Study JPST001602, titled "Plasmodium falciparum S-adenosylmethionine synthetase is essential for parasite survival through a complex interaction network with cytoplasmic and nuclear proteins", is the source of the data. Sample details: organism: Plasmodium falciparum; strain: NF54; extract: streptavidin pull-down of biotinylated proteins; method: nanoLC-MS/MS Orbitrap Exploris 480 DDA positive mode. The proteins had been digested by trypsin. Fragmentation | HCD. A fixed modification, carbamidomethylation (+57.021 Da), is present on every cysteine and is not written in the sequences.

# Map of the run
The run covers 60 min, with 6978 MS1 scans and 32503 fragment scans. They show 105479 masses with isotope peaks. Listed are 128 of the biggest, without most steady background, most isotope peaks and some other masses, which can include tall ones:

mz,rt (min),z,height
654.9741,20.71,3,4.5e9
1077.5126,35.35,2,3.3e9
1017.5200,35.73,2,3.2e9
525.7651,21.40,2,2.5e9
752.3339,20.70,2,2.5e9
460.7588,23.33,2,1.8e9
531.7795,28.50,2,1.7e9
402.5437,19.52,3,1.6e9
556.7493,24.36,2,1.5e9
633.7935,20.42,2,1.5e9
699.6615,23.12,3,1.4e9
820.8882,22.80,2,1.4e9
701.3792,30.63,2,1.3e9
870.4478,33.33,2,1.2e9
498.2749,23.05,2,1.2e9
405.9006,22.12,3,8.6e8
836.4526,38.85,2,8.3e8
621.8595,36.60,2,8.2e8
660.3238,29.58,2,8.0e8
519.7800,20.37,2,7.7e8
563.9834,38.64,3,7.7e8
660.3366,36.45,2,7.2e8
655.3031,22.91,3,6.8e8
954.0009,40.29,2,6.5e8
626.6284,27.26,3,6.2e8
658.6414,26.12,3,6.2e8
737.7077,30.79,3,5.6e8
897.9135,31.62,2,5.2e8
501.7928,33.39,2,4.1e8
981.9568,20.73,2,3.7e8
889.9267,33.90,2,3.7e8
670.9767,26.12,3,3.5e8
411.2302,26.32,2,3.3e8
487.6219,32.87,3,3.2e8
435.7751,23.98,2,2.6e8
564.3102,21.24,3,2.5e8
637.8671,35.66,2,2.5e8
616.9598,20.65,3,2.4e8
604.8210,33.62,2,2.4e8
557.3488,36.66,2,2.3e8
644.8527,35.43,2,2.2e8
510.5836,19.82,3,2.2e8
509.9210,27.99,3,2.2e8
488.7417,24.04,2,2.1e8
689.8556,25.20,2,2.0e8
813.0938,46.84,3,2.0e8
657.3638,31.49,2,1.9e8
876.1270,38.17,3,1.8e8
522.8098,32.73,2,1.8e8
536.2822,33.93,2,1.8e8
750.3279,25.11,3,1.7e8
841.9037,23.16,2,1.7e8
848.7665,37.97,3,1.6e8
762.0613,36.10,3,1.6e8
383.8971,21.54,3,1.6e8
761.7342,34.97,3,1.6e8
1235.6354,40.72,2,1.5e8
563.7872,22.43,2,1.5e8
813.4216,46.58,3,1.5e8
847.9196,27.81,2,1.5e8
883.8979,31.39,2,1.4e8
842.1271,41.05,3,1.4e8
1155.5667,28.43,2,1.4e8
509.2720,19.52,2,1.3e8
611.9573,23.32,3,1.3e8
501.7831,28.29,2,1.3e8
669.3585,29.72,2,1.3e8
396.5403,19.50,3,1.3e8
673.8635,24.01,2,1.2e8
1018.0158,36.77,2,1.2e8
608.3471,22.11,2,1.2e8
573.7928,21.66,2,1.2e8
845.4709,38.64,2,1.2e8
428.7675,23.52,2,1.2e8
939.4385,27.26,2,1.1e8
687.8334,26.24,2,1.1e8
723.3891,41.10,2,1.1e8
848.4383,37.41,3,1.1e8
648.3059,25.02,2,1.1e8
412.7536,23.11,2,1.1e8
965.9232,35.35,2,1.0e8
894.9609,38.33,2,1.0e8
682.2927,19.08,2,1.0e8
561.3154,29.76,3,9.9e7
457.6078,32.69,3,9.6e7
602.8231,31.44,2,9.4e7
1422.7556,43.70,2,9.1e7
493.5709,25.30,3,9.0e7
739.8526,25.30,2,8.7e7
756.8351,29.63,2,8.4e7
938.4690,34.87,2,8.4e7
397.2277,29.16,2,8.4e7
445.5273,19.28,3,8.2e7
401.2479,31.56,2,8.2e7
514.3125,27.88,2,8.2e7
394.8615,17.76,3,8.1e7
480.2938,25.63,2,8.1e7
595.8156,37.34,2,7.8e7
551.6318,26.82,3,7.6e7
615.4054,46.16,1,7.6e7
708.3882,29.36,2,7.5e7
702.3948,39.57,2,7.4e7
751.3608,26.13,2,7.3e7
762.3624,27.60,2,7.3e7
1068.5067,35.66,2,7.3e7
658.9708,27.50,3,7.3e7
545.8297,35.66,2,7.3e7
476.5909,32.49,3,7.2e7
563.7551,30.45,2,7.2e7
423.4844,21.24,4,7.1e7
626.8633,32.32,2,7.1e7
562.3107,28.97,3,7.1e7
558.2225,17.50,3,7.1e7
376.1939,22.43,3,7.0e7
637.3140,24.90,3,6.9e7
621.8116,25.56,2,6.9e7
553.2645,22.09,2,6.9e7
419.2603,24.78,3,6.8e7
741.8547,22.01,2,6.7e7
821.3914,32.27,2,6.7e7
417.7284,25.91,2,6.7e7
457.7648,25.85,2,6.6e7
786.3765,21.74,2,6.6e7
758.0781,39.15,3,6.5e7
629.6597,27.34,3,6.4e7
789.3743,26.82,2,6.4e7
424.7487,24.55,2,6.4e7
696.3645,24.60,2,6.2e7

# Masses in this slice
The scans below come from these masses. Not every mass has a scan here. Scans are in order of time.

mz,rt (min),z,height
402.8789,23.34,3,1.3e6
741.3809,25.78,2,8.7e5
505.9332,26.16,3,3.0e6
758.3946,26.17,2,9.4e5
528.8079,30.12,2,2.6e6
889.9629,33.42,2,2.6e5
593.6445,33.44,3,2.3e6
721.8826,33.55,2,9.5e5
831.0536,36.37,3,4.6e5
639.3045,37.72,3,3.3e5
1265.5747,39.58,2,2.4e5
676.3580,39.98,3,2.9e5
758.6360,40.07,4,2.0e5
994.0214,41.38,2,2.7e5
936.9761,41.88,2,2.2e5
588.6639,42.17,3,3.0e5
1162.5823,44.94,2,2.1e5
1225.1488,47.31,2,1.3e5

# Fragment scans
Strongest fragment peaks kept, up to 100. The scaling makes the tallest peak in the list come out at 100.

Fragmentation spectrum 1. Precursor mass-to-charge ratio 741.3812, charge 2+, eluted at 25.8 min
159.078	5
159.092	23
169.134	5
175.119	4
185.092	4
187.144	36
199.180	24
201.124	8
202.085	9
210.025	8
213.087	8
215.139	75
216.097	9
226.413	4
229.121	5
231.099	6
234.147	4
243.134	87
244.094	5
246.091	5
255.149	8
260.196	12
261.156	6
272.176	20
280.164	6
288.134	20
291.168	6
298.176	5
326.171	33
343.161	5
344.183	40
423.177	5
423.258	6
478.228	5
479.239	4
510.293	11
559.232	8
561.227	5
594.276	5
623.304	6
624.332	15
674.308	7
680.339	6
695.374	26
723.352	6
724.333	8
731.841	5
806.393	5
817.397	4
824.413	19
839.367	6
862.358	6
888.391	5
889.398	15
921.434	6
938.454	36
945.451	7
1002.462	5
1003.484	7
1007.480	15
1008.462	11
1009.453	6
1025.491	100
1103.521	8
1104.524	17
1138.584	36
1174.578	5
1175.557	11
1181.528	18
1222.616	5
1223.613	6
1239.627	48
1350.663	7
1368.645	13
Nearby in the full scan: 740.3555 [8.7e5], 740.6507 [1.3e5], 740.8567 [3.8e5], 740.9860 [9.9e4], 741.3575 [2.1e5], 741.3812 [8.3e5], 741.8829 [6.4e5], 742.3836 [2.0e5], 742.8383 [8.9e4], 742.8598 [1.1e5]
Possible sequences:
#1 IETLSNEANSYIK, 0.99
Peak annotations: 201.124 = internal-LS | 202.085 = internal-SN | 213.087 = internal-ET-H2O | 215.139 = a2 | 216.097 = internal-NE-CO | 231.099 = internal-ET | 243.134 = b2 | 244.094 = internal-NE | 260.196 = y2 | 326.171 = b3-H2O | 344.183 = b3 | 423.258 = y3 | 478.228 = internal-NSYI | 510.293 = y4 | 624.332 = y5 | 695.374 = y6 | 806.393 = y7-H2O | 824.413 = y7 | 921.434 = y8-NH3 | 938.454 = y8 | 1007.480 = y9-H2O | 1008.462 = y9-NH3 | 1025.491 = y9 | 1138.584 = y10 | 1222.616 = y11-NH3 | 1223.613 = y11-NH3+i | 1239.627 = y11 | 1350.663 = y12-H2O | 1368.645 = y12

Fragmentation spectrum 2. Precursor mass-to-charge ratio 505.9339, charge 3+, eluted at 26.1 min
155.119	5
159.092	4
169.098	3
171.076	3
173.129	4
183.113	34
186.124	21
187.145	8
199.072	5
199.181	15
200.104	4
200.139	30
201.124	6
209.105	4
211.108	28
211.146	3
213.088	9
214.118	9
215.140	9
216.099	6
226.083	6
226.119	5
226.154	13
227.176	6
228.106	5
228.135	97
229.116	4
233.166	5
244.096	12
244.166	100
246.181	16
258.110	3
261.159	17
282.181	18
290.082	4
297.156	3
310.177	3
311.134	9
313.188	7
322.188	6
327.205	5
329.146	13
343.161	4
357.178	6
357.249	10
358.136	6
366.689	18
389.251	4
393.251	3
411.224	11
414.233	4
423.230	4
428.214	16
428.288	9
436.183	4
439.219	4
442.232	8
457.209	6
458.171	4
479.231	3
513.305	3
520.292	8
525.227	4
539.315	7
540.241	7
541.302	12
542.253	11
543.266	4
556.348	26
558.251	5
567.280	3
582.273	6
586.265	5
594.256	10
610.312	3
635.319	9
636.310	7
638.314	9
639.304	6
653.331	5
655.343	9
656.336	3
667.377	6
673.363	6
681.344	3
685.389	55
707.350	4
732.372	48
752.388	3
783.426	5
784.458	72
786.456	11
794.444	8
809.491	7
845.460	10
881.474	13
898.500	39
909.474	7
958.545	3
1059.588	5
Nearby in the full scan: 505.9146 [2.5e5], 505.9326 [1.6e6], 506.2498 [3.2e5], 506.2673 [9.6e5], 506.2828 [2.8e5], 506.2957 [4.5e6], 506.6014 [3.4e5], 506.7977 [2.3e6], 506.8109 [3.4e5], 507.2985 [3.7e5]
Possible sequences:
#1 NENVTLLPDMNKK, 0.99
Peak annotations: 216.099 = a2 | 226.083 = b2-H2O | 244.096 = b2 | 358.136 = b3 | 366.689 = y6^2 | 389.251 = y3 | 423.230 = y7^2 | 457.209 = b4 | 520.292 = y4 | 540.241 = b5-H2O | 558.251 = b5 | 635.319 = y5 | 653.331 = b6-H2O | 732.372 = y6 | 845.460 = y7 | 881.474 = b8 | 958.545 = y8 | 1059.588 = y9

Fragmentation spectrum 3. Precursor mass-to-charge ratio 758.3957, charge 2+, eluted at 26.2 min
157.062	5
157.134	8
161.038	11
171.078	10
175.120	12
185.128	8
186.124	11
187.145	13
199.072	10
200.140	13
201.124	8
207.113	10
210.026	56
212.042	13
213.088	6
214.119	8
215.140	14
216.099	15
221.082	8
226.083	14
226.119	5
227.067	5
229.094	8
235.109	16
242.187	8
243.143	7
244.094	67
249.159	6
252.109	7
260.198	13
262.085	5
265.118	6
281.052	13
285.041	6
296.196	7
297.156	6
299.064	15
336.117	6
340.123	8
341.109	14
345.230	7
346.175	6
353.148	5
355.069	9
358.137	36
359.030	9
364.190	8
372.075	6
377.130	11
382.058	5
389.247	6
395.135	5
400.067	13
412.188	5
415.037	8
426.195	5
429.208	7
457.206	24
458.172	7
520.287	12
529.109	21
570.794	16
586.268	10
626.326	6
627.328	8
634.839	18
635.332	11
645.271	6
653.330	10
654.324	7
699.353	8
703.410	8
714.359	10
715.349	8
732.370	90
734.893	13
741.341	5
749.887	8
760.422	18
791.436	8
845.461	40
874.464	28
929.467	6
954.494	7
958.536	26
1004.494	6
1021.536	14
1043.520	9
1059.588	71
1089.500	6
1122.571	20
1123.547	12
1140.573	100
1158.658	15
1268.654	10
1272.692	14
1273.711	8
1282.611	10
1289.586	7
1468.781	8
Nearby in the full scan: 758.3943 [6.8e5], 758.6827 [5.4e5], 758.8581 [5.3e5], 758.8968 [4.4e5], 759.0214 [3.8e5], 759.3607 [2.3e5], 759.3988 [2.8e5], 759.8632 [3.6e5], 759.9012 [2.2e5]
The same neutral mass as scan 2, at another charge and at about the same time. The peaks in common include that scan's b3, b4, y3, y4, y6, y7, y8 and y9.
Possible sequences:
#1 NENVTLLPDMNKK, 0.99
Peak annotations: 216.099 = a2 | 226.083 = b2-H2O | 227.067 = b2-NH3 | 244.094 = b2 | 340.123 = b3-H2O | 341.109 = b3-NH3 | 358.137 = b3 | 389.247 = y3 | 429.208 = a4 | 457.206 = b4 | 458.172 = internal-PDMN | 520.287 = y4 | 586.268 = internal-PDMNK | 653.330 = b6-H2O | 714.359 = y6-H2O | 715.349 = y6-NH3 | 732.370 = y6 | 749.887 = prec-NH3^2 | 845.461 = y7 | 958.536 = y8 | 1059.588 = y9 | 1158.658 = y10 | 1272.692 = y11

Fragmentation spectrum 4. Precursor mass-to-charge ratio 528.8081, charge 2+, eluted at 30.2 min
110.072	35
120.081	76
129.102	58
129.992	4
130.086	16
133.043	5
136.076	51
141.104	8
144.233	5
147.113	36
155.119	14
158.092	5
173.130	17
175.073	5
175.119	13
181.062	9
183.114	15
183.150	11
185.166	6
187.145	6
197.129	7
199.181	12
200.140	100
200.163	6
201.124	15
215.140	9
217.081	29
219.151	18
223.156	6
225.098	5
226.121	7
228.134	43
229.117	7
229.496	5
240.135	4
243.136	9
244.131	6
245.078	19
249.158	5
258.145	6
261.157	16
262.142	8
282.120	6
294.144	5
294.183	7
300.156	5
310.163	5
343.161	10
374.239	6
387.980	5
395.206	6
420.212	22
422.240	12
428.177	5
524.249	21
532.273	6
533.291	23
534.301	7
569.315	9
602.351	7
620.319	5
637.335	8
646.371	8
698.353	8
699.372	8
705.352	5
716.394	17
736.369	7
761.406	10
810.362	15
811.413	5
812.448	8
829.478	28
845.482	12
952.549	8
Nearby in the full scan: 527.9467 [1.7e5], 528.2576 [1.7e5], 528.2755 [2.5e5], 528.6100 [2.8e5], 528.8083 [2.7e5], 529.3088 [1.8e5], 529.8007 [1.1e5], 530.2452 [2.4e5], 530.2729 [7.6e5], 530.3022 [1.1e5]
Possible sequences:
#1 NIINIDLNK, 0.99
Peak annotations: 129.102 = y1-H2O | 130.086 = y1-NH3 | 147.113 = y1 | 200.140 = a2 | 228.134 = b2 | 244.131 = y2-NH3 | 261.157 = y2 | 343.161 = internal-NID | 374.239 = y3 | 602.351 = y5 | 699.372 = y6-NH3 | 716.394 = y6 | 812.448 = y7-NH3 | 829.478 = y7

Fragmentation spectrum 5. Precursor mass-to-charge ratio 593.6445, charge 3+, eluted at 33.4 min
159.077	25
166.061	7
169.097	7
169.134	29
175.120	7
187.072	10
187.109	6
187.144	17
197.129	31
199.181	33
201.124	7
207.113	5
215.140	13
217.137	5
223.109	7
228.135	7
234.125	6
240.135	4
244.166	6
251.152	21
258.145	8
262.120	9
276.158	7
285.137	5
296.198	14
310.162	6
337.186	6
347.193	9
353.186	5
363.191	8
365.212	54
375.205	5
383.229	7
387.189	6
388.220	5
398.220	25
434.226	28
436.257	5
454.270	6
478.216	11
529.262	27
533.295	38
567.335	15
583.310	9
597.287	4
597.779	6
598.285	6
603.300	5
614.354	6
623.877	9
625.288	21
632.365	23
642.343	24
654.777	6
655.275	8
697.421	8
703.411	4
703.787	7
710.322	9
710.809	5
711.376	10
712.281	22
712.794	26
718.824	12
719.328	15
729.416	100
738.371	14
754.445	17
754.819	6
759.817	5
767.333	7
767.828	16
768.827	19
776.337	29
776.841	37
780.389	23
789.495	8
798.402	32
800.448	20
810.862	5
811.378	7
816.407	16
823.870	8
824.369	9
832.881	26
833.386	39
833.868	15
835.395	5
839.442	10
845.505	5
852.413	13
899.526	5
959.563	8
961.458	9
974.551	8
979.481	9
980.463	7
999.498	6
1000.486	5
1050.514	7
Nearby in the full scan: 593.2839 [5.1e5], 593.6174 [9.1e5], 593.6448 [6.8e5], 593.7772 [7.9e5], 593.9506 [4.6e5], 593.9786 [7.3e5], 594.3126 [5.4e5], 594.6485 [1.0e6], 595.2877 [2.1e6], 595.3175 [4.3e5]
Possible sequences:
#1 IHFMLSSYAPVVSAEK, 0.99
Peak annotations: 251.152 = b2 | 258.145 = y2-H2O | 276.158 = y2 | 296.198 = internal-PVV | 347.193 = y3 | 365.212 = y7^2 | 383.229 = internal-PVVS | 387.189 = internal-VSAE | 398.220 = b3 | 434.226 = y4 | 454.270 = internal-PVVSA | 529.262 = b4 | 533.295 = y5 | 583.310 = internal-PVVSAE | 614.354 = y6-H2O | 632.365 = y6 | 642.343 = b5 | 729.416 = y7 | 798.402 = b7-H2O | 800.448 = y8 | 816.407 = b7 | 961.458 = b8-H2O | 979.481 = b8 | 1050.514 = b9

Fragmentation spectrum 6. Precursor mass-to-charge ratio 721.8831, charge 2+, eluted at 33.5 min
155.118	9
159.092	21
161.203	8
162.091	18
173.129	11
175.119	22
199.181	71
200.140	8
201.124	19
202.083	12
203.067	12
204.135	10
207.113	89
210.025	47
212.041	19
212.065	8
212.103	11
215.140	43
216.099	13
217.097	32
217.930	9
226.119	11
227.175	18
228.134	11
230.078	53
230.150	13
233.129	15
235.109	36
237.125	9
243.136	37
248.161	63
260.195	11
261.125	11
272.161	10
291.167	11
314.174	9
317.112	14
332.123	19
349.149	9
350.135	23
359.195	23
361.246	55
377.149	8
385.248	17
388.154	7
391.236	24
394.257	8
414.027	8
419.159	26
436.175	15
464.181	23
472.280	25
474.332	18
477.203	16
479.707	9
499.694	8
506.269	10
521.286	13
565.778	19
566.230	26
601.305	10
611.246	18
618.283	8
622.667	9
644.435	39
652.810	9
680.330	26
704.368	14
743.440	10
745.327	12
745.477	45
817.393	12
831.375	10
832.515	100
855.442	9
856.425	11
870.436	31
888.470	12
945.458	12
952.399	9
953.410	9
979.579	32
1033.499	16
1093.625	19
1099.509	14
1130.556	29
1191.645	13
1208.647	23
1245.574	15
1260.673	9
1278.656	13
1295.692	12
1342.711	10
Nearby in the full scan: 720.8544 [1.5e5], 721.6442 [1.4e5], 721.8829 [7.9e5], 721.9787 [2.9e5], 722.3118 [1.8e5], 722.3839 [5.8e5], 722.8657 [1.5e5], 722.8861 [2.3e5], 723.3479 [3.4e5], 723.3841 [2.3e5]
Possible sequences:
#1 FSDNFSTGLIITK, 0.99
Peak annotations: 207.113 = a2 | 217.097 = b2-H2O | 230.150 = y2-H2O | 235.109 = b2 | 248.161 = y2 | 272.161 = internal-TGL | 317.112 = internal-SDN | 332.123 = b3-H2O | 349.149 = internal-NFS | 350.135 = b3 | 359.195 = internal-STGL | 361.246 = y3 | 377.149 = internal-DNF | 385.248 = internal-TGLI | 464.181 = b4 | 474.332 = y4 | 611.246 = b5 | 644.435 = y6 | 745.477 = y7 | 832.515 = y8 | 952.399 = b9-NH3 | 953.410 = b9-NH3+i | 979.579 = y9 | 1093.625 = y10 | 1191.645 = y11-NH3 | 1208.647 = y11 | 1278.656 = b12-H2O | 1295.692 = y12
Further peaks fit a co-eluting peptide: IEAPYFTNDFVK, charge 2, m/z 722.36; its peaks: 243.136 = b2 | 314.174 = b3 | 870.436 = y7 | 1033.499 = y8 | 1130.556 = y9

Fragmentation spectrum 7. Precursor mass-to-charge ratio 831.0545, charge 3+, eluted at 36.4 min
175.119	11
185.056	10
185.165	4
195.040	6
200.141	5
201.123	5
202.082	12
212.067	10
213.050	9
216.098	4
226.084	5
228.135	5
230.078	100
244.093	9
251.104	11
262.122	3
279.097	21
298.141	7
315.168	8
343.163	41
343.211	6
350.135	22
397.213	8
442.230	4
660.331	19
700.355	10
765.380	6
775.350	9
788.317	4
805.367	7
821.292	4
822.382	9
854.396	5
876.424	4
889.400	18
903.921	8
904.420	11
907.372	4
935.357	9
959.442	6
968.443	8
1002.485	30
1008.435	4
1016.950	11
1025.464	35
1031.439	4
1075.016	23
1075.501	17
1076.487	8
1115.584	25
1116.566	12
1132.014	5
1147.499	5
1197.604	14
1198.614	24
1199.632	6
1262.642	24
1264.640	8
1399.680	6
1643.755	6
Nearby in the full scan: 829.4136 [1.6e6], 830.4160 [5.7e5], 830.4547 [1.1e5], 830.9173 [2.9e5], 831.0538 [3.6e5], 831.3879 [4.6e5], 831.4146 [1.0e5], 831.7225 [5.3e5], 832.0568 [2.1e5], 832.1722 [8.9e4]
Possible sequences:
#1 DNLVNEYDEHFILNDK(bio)MR, 0.90
Peak annotations: 175.119 = y1 | 200.141 = internal-NL-CO | 202.082 = a2 | 212.067 = b2-H2O | 213.050 = b2-NH3 | 216.098 = internal-NE-CO | 226.084 = internal-NE-H2O | 228.135 = internal-NL | 230.078 = b2 | 244.093 = internal-NE | 251.104 = internal-YD-CO | 279.097 = internal-YD | 315.168 = a3 | 343.163 = b3 | 442.230 = b4 | 660.331 = y3 | 700.355 = y9^2 | 775.350 = y4 | 822.382 = y11^2 | 889.400 = y5 | 903.921 = y12^2 | 904.420 = y12^2+i | 959.442 = y13-H2O^2 | 968.443 = y13^2 | 1002.485 = y6 | 1016.950 = y14-NH3^2 | 1025.464 = y14^2 | 1115.584 = y7 | 1262.642 = y8 | 1399.680 = y9 | 1643.755 = y11

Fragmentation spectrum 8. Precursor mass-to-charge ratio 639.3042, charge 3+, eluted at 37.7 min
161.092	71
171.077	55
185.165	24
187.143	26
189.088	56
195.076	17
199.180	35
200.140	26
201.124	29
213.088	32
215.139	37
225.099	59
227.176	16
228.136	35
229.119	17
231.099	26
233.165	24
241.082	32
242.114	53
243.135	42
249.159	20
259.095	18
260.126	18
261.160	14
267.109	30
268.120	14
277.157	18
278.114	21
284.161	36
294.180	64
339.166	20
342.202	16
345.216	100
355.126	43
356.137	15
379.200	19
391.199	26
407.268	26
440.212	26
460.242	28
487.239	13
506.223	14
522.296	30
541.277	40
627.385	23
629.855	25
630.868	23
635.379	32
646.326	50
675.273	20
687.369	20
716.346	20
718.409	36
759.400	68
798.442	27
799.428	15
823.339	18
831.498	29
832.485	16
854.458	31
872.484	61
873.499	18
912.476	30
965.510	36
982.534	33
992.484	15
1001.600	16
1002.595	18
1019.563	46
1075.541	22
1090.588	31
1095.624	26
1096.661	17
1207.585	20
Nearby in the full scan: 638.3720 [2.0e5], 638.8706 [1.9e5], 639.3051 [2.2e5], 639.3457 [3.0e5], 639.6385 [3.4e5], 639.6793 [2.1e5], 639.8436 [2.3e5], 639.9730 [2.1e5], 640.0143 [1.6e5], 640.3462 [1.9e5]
Possible sequences:
#1 EENISHMYNYLDIFK, 0.99
Peak annotations: 231.099 = a2 | 241.082 = b2-H2O | 259.095 = b2 | 277.157 = y2-NH3 | 294.180 = y2 | 355.126 = b3-H2O | 407.268 = y3 | 522.296 = y4 | 635.379 = y5 | 798.442 = y6 | 823.339 = b7-H2O | 912.476 = y7 | 1075.541 = y8

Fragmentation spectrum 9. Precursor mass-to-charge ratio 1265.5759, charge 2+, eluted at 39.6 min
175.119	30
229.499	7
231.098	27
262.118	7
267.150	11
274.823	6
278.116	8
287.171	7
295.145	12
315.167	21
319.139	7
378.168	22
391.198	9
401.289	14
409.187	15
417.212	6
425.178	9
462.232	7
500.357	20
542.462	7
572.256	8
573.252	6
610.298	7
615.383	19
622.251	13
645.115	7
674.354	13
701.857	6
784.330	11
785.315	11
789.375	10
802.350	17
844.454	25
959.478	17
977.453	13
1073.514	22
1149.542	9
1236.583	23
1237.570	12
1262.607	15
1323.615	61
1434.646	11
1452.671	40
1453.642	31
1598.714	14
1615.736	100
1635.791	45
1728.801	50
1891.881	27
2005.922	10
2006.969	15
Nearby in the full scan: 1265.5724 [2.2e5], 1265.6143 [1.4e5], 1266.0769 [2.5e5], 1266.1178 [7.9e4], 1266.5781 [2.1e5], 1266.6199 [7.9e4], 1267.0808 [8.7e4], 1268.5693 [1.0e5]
Possible sequences:
#1 TEFFNYIYESYNDNDDVIIR, 0.99
Peak annotations: 175.119 = y1 | 231.098 = b2 | 262.118 = internal-FN | 267.150 = internal-FF-CO | 278.116 = internal-NY | 295.145 = internal-FF | 378.168 = b3 | 391.198 = internal-NYI | 401.289 = y3 | 409.187 = internal-FFN | 500.357 = y4 | 615.383 = y5 | 622.251 = b5-NH3 | 784.330 = b6-H2O | 785.315 = b6-NH3 | 802.350 = b6 | 844.454 = y7 | 959.478 = y8 | 1073.514 = y9 | 1236.583 = y10 | 1323.615 = y11 | 1434.646 = y12-H2O | 1452.671 = y12 | 1598.714 = y13-NH3 | 1615.736 = y13 | 1728.801 = y14 | 1891.881 = y15 | 2005.922 = y16

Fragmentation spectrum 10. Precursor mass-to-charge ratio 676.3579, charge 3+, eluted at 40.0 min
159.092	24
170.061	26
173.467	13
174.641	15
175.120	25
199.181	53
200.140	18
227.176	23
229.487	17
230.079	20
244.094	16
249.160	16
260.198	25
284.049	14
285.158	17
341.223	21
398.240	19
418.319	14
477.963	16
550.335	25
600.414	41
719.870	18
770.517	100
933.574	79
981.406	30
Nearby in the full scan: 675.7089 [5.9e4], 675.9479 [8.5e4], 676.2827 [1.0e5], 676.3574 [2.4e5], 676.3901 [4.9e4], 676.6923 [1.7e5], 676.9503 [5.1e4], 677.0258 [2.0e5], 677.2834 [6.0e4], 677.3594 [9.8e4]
Possible sequences:
#1 MKNEFEDSIYGINLLIK, 0.90
Peak annotations: 199.181 = internal-LL-CO | 227.176 = internal-LL | 244.094 = internal-NE | 260.198 = y2 | 285.158 = internal-GIN | 398.240 = internal-GINL | 600.414 = y5 | 770.517 = y7 | 933.574 = y8 | 981.406 = b8

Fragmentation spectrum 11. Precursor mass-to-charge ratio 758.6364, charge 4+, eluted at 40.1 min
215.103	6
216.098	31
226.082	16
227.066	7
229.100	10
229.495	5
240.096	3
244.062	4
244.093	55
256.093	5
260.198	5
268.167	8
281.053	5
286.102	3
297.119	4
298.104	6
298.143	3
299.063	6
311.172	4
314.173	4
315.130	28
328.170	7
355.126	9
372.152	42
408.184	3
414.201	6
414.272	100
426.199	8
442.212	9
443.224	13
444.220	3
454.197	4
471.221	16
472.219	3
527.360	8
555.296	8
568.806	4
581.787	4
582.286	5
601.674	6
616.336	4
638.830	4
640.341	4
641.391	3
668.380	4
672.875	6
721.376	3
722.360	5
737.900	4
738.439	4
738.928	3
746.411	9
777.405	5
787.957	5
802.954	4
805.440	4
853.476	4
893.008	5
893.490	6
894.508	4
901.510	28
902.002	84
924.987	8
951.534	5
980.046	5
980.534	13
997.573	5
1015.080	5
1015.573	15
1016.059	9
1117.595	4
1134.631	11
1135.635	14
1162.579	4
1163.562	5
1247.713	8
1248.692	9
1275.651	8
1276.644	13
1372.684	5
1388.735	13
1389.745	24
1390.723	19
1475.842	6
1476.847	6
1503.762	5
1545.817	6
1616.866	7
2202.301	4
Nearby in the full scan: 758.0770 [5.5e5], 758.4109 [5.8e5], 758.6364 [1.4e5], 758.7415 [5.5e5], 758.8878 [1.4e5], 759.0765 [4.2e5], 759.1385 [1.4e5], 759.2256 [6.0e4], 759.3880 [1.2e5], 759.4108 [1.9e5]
Possible sequences:
#1 VDVPSQTDNNLEDIFLNNIIHHENIK, 0.90
Peak annotations: 215.103 = b2 | 260.198 = y2 | 314.173 = b3 | 616.336 = y10^2 | 640.341 = y5 | 672.875 = y11^2 | 737.900 = y12-NH3^2 | 746.411 = y12^2 | 777.405 = y6 | 802.954 = y13^2 | 924.987 = y15^2

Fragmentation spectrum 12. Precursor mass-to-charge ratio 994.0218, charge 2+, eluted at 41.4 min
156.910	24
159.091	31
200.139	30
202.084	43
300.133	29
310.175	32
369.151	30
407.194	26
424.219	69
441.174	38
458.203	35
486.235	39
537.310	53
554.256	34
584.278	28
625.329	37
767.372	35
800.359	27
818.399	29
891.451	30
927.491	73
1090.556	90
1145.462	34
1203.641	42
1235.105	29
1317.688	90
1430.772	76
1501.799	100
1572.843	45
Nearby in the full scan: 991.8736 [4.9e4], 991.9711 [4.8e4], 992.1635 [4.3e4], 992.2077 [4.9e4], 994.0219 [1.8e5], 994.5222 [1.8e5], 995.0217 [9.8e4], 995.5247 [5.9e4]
Possible sequences:
#1 VSNNAALNLYYNLLNYK, 0.99
Peak annotations: 202.084 = internal-SN | 300.133 = internal-NNA | 310.175 = y2 | 407.194 = y3-NH3 | 424.219 = y3 | 441.174 = internal-YYN | 486.235 = b5 | 537.310 = y4 | 767.372 = b8-NH3 | 927.491 = y7 | 1090.556 = y8 | 1203.641 = y9 | 1317.688 = y10 | 1430.772 = y11 | 1501.799 = y12 | 1572.843 = y13

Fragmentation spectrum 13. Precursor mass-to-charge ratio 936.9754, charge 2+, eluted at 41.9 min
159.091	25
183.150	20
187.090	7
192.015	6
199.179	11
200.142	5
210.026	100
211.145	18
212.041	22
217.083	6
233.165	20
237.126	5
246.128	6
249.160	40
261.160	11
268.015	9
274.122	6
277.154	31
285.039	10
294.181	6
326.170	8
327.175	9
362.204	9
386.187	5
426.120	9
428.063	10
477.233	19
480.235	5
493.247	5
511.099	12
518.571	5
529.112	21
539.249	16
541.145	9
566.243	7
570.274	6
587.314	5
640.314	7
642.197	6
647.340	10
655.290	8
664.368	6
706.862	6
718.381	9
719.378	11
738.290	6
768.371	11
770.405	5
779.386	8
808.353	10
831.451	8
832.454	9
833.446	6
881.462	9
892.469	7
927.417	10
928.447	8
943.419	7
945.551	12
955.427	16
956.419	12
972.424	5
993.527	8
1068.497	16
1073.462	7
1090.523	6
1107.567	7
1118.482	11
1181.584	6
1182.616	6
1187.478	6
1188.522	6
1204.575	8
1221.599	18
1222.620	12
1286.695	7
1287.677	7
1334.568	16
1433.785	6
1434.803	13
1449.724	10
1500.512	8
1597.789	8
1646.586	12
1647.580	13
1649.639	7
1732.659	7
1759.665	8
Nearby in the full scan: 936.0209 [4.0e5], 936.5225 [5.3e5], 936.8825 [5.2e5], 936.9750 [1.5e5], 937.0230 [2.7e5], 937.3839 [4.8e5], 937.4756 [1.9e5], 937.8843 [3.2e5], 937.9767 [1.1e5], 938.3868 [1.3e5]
Possible sequences:
#1 YLFDINNTLDEQIFK, 0.99
Peak annotations: 249.160 = a2 | 277.154 = b2 | 294.181 = y2 | 539.249 = b4 | 647.340 = y5-NH3 | 664.368 = y5 | 779.386 = y6 | 892.469 = y7 | 928.447 = prec-NH3^2 | 993.527 = y8 | 1107.567 = y9 | 1204.575 = y10-NH3 | 1221.599 = y10 | 1449.724 = y12

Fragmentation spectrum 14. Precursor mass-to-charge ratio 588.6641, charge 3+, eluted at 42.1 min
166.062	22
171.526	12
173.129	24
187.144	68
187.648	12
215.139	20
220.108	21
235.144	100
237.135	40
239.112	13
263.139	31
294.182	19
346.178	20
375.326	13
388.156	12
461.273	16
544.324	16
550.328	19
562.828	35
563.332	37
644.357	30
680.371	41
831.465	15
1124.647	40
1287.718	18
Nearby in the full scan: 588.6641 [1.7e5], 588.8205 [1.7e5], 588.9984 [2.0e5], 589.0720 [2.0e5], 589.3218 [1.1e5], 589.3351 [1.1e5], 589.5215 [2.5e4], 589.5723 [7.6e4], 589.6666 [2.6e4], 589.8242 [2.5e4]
Possible sequences:
#1 YVTIYPEQIIHLFK, 0.90
Peak annotations: 187.144 = internal-TI-CO | 215.139 = internal-TI | 235.144 = a2 | 263.139 = b2 | 294.182 = y2 | 346.178 = b3-H2O | 544.324 = y4 | 562.828 = y9^2 | 563.332 = y9^2+i | 644.357 = y10^2 | 1124.647 = y9 | 1287.718 = y10

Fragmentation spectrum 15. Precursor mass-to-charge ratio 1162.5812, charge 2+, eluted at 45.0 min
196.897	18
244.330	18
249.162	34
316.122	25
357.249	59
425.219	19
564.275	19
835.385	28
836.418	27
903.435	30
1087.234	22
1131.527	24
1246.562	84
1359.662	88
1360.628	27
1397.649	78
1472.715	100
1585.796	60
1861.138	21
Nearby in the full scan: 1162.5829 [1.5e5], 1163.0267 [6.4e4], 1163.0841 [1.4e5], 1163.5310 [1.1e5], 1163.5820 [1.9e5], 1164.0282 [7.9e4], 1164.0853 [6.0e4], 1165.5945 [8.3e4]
Possible sequences:
#1 YINNSFIILDEVDANMDPLK, 0.90
Peak annotations: 249.162 = a2 | 316.122 = internal-NNS | 357.249 = y3 | 835.385 = b7-NH3 | 903.435 = y8 | 1131.527 = y10 | 1246.562 = y11 | 1359.662 = y12 | 1472.715 = y13 | 1585.796 = y14

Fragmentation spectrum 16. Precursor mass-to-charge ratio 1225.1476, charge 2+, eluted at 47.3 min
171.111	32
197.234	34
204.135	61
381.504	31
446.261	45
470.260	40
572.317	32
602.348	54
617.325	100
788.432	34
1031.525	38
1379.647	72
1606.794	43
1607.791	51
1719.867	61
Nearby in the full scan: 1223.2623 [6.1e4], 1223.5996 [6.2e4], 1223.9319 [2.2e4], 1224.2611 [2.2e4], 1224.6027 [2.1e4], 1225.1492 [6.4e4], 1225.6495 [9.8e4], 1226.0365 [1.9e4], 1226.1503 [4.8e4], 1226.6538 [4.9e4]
Possible sequences:
#1 IVAEGFLLNINSFDQWGVELGK, 0.90
Peak annotations: 204.135 = y2 | 446.261 = y4 | 470.260 = b5 | 602.348 = y6 | 617.325 = b6 | 788.432 = y7 | 1031.525 = y9 | 1379.647 = y12 | 1606.794 = y14 | 1607.791 = y14+i | 1719.867 = y15

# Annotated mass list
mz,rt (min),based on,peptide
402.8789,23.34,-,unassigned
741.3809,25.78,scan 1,IETLSNEANSYIK
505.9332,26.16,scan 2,NENVTLLPDMNKK
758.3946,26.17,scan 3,NENVTLLPDMNKK
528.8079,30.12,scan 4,NIINIDLNK
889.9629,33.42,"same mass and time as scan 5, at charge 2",IHFMLSSYAPVVSAEK
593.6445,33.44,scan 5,IHFMLSSYAPVVSAEK
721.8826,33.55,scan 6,FSDNFSTGLIITK
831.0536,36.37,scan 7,DNLVNEYDEHFILNDK(bio)MR
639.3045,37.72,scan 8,EENISHMYNYLDIFK
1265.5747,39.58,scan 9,TEFFNYIYESYNDNDDVIIR
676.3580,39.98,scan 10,MKNEFEDSIYGINLLIK
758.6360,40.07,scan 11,VDVPSQTDNNLEDIFLNNIIHHENIK
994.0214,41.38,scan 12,VSNNAALNLYYNLLNYK
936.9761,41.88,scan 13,YLFDINNTLDEQIFK
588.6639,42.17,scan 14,YVTIYPEQIIHLFK
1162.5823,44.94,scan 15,YINNSFIILDEVDANMDPLK
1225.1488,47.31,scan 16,IVAEGFLLNINSFDQWGVELGK